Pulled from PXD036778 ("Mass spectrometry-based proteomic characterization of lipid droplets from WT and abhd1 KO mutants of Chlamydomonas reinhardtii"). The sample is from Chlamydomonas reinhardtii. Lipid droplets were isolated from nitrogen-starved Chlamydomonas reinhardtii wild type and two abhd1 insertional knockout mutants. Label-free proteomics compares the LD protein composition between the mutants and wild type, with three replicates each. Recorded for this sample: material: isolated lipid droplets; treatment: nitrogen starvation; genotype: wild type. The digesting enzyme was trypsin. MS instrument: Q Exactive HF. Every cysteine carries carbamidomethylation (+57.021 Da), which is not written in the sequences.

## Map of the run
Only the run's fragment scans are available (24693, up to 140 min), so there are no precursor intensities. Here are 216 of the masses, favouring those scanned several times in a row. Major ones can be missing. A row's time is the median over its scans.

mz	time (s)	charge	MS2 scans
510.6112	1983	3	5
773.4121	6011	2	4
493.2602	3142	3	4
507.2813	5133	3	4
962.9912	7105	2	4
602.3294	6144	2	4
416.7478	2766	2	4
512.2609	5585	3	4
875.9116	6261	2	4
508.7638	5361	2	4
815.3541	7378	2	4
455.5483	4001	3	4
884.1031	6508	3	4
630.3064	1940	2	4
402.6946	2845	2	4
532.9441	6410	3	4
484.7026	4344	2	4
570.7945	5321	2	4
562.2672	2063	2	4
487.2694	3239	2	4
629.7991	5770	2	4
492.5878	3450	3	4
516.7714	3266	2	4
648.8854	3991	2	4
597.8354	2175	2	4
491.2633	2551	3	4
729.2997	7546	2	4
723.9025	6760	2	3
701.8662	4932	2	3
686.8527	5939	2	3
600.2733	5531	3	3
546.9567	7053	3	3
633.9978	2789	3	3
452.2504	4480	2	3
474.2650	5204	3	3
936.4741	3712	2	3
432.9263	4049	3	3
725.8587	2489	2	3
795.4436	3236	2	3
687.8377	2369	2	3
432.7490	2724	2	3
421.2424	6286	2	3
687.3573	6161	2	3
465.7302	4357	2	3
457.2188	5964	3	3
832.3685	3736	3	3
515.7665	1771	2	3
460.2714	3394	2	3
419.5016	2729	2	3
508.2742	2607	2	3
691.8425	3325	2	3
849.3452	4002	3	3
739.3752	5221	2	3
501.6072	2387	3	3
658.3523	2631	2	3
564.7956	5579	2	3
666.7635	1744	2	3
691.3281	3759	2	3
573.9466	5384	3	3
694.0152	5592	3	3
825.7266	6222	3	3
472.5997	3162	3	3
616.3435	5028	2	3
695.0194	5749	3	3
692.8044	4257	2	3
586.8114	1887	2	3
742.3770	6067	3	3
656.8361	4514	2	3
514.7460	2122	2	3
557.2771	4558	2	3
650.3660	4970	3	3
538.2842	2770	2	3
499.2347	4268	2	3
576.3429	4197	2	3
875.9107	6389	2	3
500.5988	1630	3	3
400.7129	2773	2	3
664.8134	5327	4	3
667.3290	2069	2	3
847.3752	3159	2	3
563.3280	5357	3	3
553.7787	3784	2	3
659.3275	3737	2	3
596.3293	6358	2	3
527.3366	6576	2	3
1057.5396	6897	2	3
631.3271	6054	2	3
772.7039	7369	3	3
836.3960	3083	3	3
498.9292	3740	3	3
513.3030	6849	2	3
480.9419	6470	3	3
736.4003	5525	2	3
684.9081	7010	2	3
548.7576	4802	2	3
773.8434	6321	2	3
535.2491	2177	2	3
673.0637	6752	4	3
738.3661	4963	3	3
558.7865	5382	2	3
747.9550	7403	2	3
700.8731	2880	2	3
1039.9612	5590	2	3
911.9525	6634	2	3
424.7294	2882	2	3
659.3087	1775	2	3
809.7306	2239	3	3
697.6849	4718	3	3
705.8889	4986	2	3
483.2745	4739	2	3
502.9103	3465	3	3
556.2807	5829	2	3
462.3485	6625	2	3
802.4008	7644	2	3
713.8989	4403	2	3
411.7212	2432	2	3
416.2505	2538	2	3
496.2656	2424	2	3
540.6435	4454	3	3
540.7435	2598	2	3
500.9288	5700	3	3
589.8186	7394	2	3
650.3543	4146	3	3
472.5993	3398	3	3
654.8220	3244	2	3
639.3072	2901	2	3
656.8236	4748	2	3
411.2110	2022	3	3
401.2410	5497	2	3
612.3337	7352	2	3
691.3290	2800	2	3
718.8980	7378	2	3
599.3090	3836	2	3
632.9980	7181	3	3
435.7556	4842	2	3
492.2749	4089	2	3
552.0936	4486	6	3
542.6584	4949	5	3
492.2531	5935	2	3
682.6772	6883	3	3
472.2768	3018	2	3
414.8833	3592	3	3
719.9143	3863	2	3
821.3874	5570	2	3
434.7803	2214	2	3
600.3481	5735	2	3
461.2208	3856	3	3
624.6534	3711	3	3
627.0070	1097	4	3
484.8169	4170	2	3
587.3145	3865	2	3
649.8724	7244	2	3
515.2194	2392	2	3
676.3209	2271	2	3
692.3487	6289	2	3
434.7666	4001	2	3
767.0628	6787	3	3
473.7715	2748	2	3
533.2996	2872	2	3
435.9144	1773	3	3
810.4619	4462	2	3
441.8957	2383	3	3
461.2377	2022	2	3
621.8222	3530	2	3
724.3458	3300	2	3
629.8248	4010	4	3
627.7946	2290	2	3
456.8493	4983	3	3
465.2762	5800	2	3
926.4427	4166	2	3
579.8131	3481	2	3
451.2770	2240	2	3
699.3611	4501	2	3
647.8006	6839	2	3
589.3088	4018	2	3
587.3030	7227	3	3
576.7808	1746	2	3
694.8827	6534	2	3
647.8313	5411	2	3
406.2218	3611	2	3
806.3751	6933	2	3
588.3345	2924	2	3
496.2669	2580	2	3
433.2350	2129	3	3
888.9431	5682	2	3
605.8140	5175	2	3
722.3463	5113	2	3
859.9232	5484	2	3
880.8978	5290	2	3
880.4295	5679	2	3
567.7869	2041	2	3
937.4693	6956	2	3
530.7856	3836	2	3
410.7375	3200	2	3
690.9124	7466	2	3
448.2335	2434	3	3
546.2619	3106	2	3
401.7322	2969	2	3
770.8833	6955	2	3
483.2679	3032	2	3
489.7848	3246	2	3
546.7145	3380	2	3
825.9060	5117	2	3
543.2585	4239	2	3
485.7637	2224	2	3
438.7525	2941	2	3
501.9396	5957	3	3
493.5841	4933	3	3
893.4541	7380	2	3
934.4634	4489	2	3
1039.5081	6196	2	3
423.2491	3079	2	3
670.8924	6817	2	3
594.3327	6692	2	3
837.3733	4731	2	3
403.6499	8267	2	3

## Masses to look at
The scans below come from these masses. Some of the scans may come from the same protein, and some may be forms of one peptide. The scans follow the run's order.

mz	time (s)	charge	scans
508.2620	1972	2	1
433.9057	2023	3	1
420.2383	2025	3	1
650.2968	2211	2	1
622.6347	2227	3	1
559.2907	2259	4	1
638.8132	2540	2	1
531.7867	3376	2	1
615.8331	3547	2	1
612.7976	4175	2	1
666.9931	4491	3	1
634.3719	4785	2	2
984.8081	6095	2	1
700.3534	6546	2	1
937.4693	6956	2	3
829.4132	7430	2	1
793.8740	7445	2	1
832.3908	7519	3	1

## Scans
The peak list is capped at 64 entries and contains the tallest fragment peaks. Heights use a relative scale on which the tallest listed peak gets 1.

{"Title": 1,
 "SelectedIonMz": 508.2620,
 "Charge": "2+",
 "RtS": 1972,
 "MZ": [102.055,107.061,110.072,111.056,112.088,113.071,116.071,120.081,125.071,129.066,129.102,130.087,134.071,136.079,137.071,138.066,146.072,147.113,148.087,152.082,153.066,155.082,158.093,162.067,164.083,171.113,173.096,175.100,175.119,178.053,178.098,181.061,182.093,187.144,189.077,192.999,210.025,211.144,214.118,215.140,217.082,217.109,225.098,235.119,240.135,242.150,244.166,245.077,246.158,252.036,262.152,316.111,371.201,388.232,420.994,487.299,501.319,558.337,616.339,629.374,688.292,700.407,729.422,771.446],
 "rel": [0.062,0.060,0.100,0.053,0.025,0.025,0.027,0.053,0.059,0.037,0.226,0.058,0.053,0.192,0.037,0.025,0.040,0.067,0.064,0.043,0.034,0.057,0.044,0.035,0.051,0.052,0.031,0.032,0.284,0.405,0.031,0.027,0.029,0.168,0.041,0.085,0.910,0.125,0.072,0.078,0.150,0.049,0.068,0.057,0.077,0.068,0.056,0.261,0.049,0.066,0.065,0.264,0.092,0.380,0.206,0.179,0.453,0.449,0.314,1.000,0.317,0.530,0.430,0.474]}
Rank 1: DEAAAAVAAAR (high)
Protein: UspA domain-containing protein (CHLRE_07g356850v5, A0A2K3DLP2)
Fragment annotation:
102.055 → Imm-E
112.088 → Imm-R-NH3
158.093 → y1-NH3
171.113 → int(AV)
175.119 → y1
214.118 → int(AAA)
217.082 → a2
242.150 → int(AAV)
245.077 → b2
246.158 → y2
316.111 → b3
371.201 → y4-NH3
388.232 → y4
487.299 → y5
558.337 → y6
629.374 → y7
700.407 → y8
771.446 → y9

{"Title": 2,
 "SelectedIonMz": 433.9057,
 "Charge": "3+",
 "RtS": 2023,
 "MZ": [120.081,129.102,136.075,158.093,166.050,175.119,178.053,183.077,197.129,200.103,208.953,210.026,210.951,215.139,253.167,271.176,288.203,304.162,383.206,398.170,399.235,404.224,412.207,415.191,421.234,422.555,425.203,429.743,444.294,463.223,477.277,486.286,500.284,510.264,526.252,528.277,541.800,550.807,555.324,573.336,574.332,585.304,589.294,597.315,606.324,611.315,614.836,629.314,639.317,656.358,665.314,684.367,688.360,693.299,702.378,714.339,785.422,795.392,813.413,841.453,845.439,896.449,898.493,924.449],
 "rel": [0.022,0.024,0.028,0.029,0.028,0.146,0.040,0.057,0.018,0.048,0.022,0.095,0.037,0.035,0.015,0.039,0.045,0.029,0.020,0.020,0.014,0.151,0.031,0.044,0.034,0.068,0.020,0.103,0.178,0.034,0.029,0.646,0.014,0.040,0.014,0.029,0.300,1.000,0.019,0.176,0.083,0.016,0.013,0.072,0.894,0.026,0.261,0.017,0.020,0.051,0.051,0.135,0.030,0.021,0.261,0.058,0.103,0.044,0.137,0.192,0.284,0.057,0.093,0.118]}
Rank 1: AQEIREEGVLR (high)
Protein: ATP synthase subunit b, chloroplastic (atpF, Q8HTL5)
Fragment annotation:
158.093 → y1-NH3
175.119 → y1
183.077 → b2-NH3
200.103 → b2
271.176 → y2-NH3
288.203 → y2
399.235 → int(EIR)
415.191 → int(REE)
421.234 → y7-NH3 2+
425.203 → b4-NH3
429.743 → y7 2+
444.294 → y4
477.277 → y8-H2O 2+
486.286 → y8 2+
528.277 → int(EIRE)
541.800 → y9-H2O 2+
550.807 → y9 2+
555.324 → y5-H2O
573.336 → y5
606.324 → y10-NH3 2+
614.836 → y10 2+
684.367 → y6-H2O
702.378 → y6
841.453 → y7-NH3

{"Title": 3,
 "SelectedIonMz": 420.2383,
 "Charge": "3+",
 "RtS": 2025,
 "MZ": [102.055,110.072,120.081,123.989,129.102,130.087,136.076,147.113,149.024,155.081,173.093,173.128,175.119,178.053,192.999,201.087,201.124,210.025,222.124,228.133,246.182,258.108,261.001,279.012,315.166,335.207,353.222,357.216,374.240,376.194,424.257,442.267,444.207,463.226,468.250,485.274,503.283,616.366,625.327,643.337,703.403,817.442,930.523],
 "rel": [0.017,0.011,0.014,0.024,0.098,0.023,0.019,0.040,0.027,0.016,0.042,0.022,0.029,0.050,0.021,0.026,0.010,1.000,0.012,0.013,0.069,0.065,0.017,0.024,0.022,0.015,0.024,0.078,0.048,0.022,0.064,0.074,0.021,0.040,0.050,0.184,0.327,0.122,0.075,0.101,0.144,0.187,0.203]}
Rank 1: AEKLNSLEQVK (high)
Protein: Long-chain-fatty-acid--CoA ligase (CHLRE_03g182050v5, A8JH58)
Fragment annotation:
102.055 → Imm-E
129.102 → y1-H2O
130.087 → y1-NH3
147.113 → y1
173.093 → a2
173.128 → int(SL-CO)
201.087 → b2
201.124 → int(SL)
228.133 → int(LN)
246.182 → y2
258.108 → int(EQ)
315.166 → int(LNS)
357.216 → y3-NH3
374.240 → y3
424.257 → b4-H2O
442.267 → b4
444.207 → int(NSLE)
485.274 → y4-H2O
503.283 → y4
616.366 → y5
625.327 → b6-H2O
643.337 → b6
703.403 → y6
817.442 → y7
930.523 → y8

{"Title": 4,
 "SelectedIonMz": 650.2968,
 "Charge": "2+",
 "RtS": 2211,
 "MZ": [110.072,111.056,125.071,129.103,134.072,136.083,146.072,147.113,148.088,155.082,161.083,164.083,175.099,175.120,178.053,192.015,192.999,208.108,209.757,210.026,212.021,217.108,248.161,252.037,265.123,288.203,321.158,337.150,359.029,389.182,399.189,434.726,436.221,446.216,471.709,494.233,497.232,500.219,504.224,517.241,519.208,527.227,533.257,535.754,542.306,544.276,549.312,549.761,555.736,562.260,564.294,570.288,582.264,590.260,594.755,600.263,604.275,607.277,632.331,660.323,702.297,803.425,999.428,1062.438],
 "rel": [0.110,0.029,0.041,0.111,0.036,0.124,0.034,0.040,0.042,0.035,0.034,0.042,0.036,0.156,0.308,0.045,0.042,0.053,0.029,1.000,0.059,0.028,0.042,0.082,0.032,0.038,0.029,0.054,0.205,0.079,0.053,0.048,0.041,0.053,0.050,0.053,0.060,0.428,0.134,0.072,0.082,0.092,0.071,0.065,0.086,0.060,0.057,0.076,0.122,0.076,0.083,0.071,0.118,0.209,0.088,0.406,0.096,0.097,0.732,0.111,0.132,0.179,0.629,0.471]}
Rank 1: not identified

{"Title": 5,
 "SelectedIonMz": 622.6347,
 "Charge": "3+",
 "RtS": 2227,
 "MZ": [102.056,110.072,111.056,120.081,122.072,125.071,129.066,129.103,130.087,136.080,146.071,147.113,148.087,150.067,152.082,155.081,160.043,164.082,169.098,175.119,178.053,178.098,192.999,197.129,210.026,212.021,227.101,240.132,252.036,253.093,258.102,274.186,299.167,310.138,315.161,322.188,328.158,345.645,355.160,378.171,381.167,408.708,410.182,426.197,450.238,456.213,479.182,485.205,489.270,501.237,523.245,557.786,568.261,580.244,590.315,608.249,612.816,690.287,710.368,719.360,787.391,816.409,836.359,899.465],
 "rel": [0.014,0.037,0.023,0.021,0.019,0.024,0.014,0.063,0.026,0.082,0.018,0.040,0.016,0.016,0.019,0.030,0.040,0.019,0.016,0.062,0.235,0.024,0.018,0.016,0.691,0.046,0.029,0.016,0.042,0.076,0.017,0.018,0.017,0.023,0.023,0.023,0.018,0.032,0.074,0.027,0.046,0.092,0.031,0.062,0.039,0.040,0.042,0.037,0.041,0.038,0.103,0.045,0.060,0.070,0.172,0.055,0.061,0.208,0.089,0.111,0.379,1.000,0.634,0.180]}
Rank 1: HDPEQTAGITPETAEAAK (fairly high)
Protein: Uncharacterized protein (CHLRE_10g418450v5, A0A2K3D902)
Fragment annotation:
102.056 → Imm-E
110.072 → Imm-H
129.066 → int(AG)
129.103 → y1-H2O
130.087 → y1-NH3
147.113 → y1
227.101 → int(PE)
253.093 → b2
345.645 → b6-H2O 2+
355.160 → int(PEQ)
381.167 → b7-H2O 2+
408.708 → y8 2+
456.213 → int(PEQT)
479.182 → b4
489.270 → y5
590.315 → y6
690.287 → b6-H2O
719.360 → y7
816.409 → y8
836.359 → b8

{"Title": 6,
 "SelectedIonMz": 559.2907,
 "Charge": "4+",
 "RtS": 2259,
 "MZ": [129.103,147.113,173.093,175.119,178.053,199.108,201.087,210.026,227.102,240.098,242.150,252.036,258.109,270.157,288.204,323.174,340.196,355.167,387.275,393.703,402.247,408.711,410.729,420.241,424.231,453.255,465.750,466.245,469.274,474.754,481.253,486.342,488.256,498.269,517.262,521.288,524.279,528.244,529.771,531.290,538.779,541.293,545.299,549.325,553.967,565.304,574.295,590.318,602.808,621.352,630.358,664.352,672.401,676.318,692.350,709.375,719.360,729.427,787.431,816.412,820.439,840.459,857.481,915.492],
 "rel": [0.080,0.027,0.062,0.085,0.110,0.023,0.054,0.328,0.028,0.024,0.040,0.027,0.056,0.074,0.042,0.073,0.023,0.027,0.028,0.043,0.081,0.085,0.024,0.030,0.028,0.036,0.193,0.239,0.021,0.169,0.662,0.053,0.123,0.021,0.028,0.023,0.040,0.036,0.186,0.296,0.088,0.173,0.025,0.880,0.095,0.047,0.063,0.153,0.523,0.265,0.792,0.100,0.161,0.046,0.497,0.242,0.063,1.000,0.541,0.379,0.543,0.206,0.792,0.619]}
Relative to scan 5, the neutral mass is about 368.25 Da heavier. Recurring here: scan 5's y1, y6, y7, y8 and y8 2+. Shifted by that mass: scan 5's b2 to 621.352 (b5 here).
Rank 1: VIRHDPEQTAGITPETAEAAK (high)
Protein: Uncharacterized protein (CHLRE_10g418450v5, A0A2K3D902)
Fragment annotation:
129.103 → y1-H2O
147.113 → y1
408.711 → y8 2+
424.231 → b7 2+
488.256 → b8 2+
529.771 → b9-H2O 2+
538.779 → b9 2+
574.295 → b10 2+
590.318 → y6
602.808 → b11 2+
621.352 → b5
719.360 → y7
816.412 → y8

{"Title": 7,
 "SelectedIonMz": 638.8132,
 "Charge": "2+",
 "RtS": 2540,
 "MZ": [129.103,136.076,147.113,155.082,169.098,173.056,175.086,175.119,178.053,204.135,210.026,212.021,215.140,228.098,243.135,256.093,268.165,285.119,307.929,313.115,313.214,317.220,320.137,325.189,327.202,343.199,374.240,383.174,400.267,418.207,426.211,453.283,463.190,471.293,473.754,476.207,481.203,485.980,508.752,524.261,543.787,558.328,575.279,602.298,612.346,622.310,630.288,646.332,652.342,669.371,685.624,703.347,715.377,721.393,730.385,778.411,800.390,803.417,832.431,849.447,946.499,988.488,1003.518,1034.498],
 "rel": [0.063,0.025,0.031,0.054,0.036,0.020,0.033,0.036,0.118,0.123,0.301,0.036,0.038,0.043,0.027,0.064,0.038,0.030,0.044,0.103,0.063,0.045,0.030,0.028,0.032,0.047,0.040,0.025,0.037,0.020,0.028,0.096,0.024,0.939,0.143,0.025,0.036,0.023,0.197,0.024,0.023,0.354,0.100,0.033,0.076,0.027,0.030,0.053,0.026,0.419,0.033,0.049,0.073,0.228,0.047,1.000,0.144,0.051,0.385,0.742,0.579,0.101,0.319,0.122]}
Rank 1: unidentified

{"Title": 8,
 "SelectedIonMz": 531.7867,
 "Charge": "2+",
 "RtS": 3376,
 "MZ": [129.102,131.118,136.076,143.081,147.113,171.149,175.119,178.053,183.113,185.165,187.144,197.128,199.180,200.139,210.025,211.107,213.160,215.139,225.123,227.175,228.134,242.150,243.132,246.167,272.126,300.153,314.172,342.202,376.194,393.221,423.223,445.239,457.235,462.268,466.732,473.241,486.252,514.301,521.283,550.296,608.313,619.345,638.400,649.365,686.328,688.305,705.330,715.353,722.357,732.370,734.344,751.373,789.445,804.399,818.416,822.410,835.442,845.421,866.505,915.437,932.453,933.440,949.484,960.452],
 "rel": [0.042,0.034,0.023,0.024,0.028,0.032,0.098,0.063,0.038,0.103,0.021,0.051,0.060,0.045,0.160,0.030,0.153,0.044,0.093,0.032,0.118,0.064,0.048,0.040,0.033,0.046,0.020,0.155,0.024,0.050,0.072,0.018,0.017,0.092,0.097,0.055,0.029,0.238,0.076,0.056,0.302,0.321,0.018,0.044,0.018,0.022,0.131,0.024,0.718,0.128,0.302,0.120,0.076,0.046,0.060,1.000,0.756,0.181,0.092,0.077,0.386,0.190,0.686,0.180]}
Rank 1: INLNSQFAR (high)
Protein: Dolichyl-diphosphooligosaccharide--protein glycosyltransferase subunit 1 (CHLRE_12g523300v5, A0A2K3D477)
Fragment annotation:
175.119 → y1
200.139 → a2
211.107 → b2-NH3
228.134 → b2
376.194 → y3-NH3
393.221 → y3
466.732 → y8-NH3 2+
521.283 → y4
608.313 → y5
705.330 → y6-NH3
722.357 → y6
818.416 → y7-NH3
835.442 → y7
932.453 → y8-NH3
949.484 → y8

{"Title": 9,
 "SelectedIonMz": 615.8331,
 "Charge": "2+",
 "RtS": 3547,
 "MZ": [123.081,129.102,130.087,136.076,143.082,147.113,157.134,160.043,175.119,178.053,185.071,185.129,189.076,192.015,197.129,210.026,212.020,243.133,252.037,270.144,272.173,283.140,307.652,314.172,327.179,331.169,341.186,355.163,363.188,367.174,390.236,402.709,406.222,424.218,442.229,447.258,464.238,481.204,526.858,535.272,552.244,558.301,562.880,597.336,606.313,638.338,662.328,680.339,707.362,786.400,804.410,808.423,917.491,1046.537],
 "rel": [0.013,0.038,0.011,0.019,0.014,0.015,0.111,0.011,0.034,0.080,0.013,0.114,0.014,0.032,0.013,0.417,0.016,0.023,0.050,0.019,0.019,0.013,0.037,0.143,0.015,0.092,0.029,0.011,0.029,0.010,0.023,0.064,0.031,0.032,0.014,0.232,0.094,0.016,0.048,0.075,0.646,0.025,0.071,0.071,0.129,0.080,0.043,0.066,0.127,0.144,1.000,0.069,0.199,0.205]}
Rank 1: AIELPTAATSEK (high)
Protein: Mitochondrial substrate carrier protein (CHLRE_15g641200v5, A8JHJ5)
Fragment annotation:
129.102 → y1-H2O
130.087 → y1-NH3
143.082 → int(AA)
147.113 → y1
157.134 → a2
185.129 → b2
243.133 → int(IE)
270.144 → int(PTA)
314.172 → b3
363.188 → y3
402.709 → y8 2+
442.229 → int(PTAAT)
464.238 → y4
535.272 → y5
606.313 → y6
707.362 → y7
786.400 → y8-H2O
804.410 → y8
917.491 → y9
1046.537 → y10

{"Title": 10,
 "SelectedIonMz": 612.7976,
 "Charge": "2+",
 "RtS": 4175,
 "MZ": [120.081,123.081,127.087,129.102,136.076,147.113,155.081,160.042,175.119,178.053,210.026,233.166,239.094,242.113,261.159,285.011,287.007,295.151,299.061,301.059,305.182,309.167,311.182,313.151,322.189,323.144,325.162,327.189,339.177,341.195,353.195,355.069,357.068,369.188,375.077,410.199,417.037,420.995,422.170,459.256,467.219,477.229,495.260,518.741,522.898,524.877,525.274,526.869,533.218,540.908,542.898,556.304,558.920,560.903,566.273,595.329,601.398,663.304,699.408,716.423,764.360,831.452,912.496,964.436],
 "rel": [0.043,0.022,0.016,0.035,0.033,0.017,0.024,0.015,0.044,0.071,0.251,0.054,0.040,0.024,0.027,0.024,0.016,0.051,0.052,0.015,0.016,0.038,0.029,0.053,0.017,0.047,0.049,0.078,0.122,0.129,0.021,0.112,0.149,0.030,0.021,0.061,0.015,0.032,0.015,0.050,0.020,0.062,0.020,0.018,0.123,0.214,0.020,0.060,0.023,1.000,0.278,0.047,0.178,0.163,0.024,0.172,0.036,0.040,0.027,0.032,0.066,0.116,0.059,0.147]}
Rank 1: FLAETWGESGK (fairly high)
Protein: Uncharacterized protein (CHLRE_10g447000v5, A0A2K3DAX2)
Fragment annotation:
120.081 → Imm-F
129.102 → y1-H2O
147.113 → y1
233.166 → a2
261.159 → b2
477.229 → y5
663.304 → y6
764.360 → y7
964.436 → y9

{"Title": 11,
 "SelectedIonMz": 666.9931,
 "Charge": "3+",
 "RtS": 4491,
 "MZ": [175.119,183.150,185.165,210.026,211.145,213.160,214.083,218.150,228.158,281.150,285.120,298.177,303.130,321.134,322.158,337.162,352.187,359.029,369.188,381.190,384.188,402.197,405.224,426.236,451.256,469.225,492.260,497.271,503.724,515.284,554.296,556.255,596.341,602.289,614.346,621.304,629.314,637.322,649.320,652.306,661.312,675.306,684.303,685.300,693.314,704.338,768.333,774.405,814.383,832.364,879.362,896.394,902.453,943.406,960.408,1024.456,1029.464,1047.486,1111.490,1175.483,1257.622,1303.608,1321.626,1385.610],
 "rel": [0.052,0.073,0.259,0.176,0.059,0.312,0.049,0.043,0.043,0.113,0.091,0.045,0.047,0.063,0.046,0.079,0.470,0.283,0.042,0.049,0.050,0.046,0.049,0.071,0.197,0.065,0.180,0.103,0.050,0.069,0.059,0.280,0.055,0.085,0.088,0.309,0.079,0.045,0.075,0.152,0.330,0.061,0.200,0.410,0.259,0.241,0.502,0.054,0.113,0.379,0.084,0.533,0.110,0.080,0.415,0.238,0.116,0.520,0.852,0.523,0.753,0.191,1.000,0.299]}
Rank 1: VLVSGSAPLSQQM[Oxidation]ESFM[Oxidation]R (high)
Protein: Long-chain-fatty-acid--CoA ligase (CHLRE_03g182050v5, A8JH58)
Fragment annotation:
175.119 → y1
185.165 → a2
213.160 → b2
298.177 → int(PLS)
303.130 → int(SGSA)
322.158 → y2
405.224 → y3-CH4SO
426.236 → int(PLSQ)
469.225 → y3
492.260 → y4-CH4SO
554.296 → int(PLSQQ)
556.255 → y4
596.341 → b7-H2O
614.346 → b7
621.304 → y5-CH4SO
661.312 → precursor-NH3 3+
684.303 → y11-H2O 2+
685.300 → y5
693.314 → y11 2+
768.333 → y6-CH4SO
896.394 → y7-CH4SO
1024.456 → y8-CH4SO
1111.490 → y9-CH4SO
1175.483 → y9
1321.626 → y11-CH4SO
1385.610 → y11

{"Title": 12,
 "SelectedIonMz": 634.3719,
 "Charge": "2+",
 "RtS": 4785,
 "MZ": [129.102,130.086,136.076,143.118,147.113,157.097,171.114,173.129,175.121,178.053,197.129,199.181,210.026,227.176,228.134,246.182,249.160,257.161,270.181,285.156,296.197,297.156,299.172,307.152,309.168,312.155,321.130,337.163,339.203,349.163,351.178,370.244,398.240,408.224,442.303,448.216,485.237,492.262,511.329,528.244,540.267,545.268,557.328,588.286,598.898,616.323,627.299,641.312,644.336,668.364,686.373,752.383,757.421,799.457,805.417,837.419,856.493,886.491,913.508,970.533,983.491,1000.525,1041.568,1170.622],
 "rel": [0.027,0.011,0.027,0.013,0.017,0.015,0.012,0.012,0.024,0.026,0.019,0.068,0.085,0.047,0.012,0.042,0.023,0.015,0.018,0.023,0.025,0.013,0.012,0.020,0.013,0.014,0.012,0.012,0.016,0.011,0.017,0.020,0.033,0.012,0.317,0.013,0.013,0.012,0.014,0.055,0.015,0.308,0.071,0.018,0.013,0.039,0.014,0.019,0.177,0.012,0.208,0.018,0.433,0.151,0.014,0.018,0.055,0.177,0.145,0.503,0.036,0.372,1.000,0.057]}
Rank 1: LLAGGVLVPSGER (high)
Protein: Aldehyde dehydrogenase domain-containing protein (CHLRE_01g033350v5, A0A2K3E6W5)
Fragment annotation:
175.121 → y1
197.129 → int(VP)
199.181 → a2
227.176 → b2
285.156 → int(AGGV)
299.172 → int(LAGG)
448.216 → y4
511.329 → b6
528.244 → y5-NH3
545.268 → y5
644.336 → y6
757.421 → y7
856.493 → y8
913.508 → y9
970.533 → y10
1041.568 → y11
Probable second peptide in the scan: VGLNSIEDPVVK [z=2] - y1 147.113, b2 157.097, y2 246.182, b3 270.181, y4 442.303, y5 557.328, y6 686.373, y7 799.457, y8 886.491

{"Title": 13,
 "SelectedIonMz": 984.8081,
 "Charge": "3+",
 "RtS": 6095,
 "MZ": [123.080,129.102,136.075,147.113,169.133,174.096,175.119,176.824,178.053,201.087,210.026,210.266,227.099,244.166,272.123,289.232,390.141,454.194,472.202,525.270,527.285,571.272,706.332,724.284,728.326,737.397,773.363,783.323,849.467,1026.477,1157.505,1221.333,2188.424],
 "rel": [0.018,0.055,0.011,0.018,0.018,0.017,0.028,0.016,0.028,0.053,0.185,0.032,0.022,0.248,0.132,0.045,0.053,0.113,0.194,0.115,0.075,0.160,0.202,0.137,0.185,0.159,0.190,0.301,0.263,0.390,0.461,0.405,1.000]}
Rank 1: EAAEAVPVKPAAGDLCTIMYTSGTTGDPK picked at isotope +2 (fairly high)
Protein: Long-chain-fatty-acid--CoA ligase (CHLRE_03g182050v5, A8JH58)
Fragment annotation:
129.102 → y1-H2O
136.075 → Imm-Y
147.113 → y1
201.087 → b2
244.166 → y2
272.123 → b3
454.194 → b5-H2O
472.202 → b5
571.272 → b6
1026.477 → y10
1157.505 → y11

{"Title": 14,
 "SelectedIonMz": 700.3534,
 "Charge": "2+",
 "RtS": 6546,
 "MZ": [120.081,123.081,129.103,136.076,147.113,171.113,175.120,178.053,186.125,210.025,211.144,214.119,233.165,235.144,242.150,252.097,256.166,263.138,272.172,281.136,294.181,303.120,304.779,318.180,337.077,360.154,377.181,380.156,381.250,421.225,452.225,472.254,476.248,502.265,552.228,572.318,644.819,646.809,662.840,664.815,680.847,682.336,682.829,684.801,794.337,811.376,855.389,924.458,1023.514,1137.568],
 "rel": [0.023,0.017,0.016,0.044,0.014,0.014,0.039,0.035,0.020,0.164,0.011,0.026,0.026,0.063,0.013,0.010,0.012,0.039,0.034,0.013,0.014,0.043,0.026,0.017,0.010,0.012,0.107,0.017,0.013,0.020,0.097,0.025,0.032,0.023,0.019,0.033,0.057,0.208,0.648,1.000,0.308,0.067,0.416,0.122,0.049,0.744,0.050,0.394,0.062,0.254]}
Rank 1: YVNVLPFDYNR (high)
Protein: Protein tyrosine phosphatase (CHLRE_12g524450v5, A0A2K3D4B0)
Fragment annotation:
120.081 → Imm-F
136.076 → Imm-Y
175.120 → y1
235.144 → a2
263.138 → b2
360.154 → b3-NH3
377.181 → b3
452.225 → y3
476.248 → b4
794.337 → y6-NH3
811.376 → y6
924.458 → y7
1023.514 → y8
1137.568 → y9

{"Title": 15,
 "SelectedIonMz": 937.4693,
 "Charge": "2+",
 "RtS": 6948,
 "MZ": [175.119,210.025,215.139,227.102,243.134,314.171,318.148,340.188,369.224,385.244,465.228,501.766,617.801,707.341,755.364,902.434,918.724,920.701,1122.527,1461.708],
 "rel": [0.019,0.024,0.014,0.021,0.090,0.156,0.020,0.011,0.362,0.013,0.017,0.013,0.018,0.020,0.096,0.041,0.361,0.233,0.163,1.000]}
Rank 1: LEAVPELGYFPSSDPPR (high)
Protein: Long-chain-fatty-acid--CoA ligase (CHLRE_03g182050v5, A8JH58)
Fragment annotation:
175.119 → y1
215.139 → a2
227.102 → int(PE)
243.134 → b2
314.171 → b3
340.188 → int(PEL)
369.224 → y3
707.341 → int(PELGYF)
755.364 → y7
902.434 → y8
1122.527 → y10
1461.708 → y13

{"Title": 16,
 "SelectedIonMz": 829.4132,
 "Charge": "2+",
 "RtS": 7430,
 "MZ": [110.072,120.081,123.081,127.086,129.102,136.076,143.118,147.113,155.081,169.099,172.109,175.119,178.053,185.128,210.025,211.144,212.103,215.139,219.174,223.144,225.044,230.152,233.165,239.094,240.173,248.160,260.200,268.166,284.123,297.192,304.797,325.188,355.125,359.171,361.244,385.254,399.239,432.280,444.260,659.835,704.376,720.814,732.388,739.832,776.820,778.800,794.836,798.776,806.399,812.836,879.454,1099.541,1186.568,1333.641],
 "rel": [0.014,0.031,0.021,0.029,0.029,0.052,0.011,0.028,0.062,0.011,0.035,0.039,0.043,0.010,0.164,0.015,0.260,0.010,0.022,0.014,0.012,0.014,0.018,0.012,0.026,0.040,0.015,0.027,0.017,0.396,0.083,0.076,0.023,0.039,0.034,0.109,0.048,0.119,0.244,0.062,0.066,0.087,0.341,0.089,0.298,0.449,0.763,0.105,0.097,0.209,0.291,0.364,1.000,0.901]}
Rank 1: GPGLFSGYFGNEALTK (high)
Protein: Long-chain-fatty-acid--CoA ligase (CHLRE_03g182050v5, A8JH58)
Fragment annotation:
120.081 → Imm-F
127.086 → a2
129.102 → y1-H2O
136.076 → Imm-Y
147.113 → y1
155.081 → b2
185.128 → int(AL)
212.103 → b3
215.139 → int(LT)
230.152 → y2-H2O
248.160 → y2
268.166 → int(PGL)
297.192 → a4
325.188 → b4
361.244 → y3
432.280 → y4
732.388 → y7
879.454 → y8
1099.541 → y10
1186.568 → y11
1333.641 → y12

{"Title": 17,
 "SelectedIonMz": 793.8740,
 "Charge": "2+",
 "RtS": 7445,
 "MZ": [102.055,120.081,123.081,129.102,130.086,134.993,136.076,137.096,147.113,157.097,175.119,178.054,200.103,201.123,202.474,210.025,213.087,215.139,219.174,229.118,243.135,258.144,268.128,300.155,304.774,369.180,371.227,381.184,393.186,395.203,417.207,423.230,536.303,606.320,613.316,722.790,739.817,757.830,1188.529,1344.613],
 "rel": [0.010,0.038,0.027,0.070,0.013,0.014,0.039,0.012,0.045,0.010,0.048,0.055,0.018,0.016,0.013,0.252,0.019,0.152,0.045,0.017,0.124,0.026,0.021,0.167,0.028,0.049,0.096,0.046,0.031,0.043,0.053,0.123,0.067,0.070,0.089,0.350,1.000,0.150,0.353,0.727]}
Rank 1: LEGVETCFDLFEK (high)
Protein: Long-chain-fatty-acid--CoA ligase (CHLRE_03g182050v5, A8JH58)
Fragment annotation:
102.055 → Imm-E
120.081 → Imm-F
129.102 → y1-H2O
130.086 → y1-NH3
147.113 → y1
157.097 → int(GV)
201.123 → int(VE-CO)
215.139 → a2
229.118 → int(VE)
243.135 → b2
258.144 → y2-H2O
300.155 → b3
423.230 → y3
536.303 → y4
1188.529 → y9
1344.613 → y11

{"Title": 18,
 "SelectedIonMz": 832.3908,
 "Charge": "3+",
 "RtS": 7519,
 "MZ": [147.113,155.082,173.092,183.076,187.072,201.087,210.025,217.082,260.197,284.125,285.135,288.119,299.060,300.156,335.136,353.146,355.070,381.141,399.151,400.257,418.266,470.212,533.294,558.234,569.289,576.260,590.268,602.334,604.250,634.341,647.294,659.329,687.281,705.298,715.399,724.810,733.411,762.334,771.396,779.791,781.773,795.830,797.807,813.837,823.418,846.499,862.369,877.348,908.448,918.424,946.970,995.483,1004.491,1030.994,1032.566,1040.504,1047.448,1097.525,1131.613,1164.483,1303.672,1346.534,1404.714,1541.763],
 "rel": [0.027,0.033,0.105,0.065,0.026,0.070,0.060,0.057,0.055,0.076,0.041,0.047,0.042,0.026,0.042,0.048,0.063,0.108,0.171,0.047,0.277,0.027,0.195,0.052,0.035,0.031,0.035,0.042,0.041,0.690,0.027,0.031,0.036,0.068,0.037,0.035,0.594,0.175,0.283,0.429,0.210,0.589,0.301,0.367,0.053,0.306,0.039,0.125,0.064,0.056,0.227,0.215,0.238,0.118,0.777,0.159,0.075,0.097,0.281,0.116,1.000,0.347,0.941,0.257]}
Rank 1: EATDADGFFHTGDVGELVTDGTLK (high)
Protein: Long-chain-fatty-acid--CoA ligase (CHLRE_03g182050v5, A8JH58)
Fragment annotation:
147.113 → y1
173.092 → a2
183.076 → b2-H2O
187.072 → int(DA)
201.087 → b2
217.082 → int(TD)
260.197 → y2
284.125 → b3-H2O
285.135 → int(FH)
288.119 → int(ATD)
300.156 → int(GEL)
399.151 → b4-H2O
400.257 → y4-H2O
418.266 → y4
533.294 → y5
634.341 → y6
715.399 → y7-H2O
733.411 → y7
771.396 → y15 2+
846.499 → y8
946.970 → y18 2+
995.483 → y19-H2O 2+
1004.491 → y19 2+
1030.994 → y20-H2O 2+
1032.566 → y10
1097.525 → y21 2+
1131.613 → y11
1303.672 → y13
1346.534 → b13-H2O
1404.714 → y14
1541.763 → y15

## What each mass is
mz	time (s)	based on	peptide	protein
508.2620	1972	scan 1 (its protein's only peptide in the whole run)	DEAAAAVAAAR	UspA domain-containing protein (A0A2K3DLP2) (rests on one peptide)
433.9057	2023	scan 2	AQEIREEGVLR	atpF
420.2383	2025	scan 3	AEKLNSLEQVK	Long-chain-fatty-acid--CoA ligase (A8JH58)
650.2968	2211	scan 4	not assigned	-
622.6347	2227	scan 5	HDPEQTAGITPETAEAAK	Uncharacterized protein (A0A2K3D902)
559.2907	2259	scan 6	VIRHDPEQTAGITPETAEAAK	Uncharacterized protein (A0A2K3D902)
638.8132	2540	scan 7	not assigned	-
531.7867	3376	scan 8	INLNSQFAR	Dolichyl-diphosphooligosaccharide--protein glycosyltransferase subunit 1 (A0A2K3D477)
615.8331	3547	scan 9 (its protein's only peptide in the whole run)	AIELPTAATSEK	Mitochondrial substrate carrier protein (A8JHJ5) (rests on one peptide)
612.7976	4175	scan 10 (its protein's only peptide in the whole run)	FLAETWGESGK	Uncharacterized protein (A0A2K3DAX2) (rests on one peptide)
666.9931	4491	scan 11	VLVSGSAPLSQQM[Oxidation]ESFM[Oxidation]R	Long-chain-fatty-acid--CoA ligase (A8JH58)
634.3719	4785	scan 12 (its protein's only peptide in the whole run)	LLAGGVLVPSGER	Aldehyde dehydrogenase domain-containing protein (A0A2K3E6W5) (rests on one peptide)
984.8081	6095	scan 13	EAAEAVPVKPAAGDLCTIMYTSGTTGDPK picked at isotope +2	Long-chain-fatty-acid--CoA ligase (A8JH58)
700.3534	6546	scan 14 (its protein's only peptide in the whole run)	YVNVLPFDYNR	Protein tyrosine phosphatase (A0A2K3D4B0) (rests on one peptide)
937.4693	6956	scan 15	LEAVPELGYFPSSDPPR	Long-chain-fatty-acid--CoA ligase (A8JH58)
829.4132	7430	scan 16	GPGLFSGYFGNEALTK	Long-chain-fatty-acid--CoA ligase (A8JH58)
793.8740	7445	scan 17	LEGVETCFDLFEK	Long-chain-fatty-acid--CoA ligase (A8JH58)
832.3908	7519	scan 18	EATDADGFFHTGDVGELVTDGTLK	Long-chain-fatty-acid--CoA ligase (A8JH58)

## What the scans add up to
- Scans 3, 11, 13, 15, 16, 17 and 18: 7 peptides of Long-chain-fatty-acid--CoA ligase (CHLRE_03g182050v5, A8JH58). These scans cover residues 29-41, 203-231, 382-399, 444-460, 467-506 and 599-609 of its 667 residues.
- Scans 5 and 6: 2 peptides of Uncharacterized protein (CHLRE_10g418450v5, A0A2K3D902). These scans cover residues 32-52 of its 82 residues.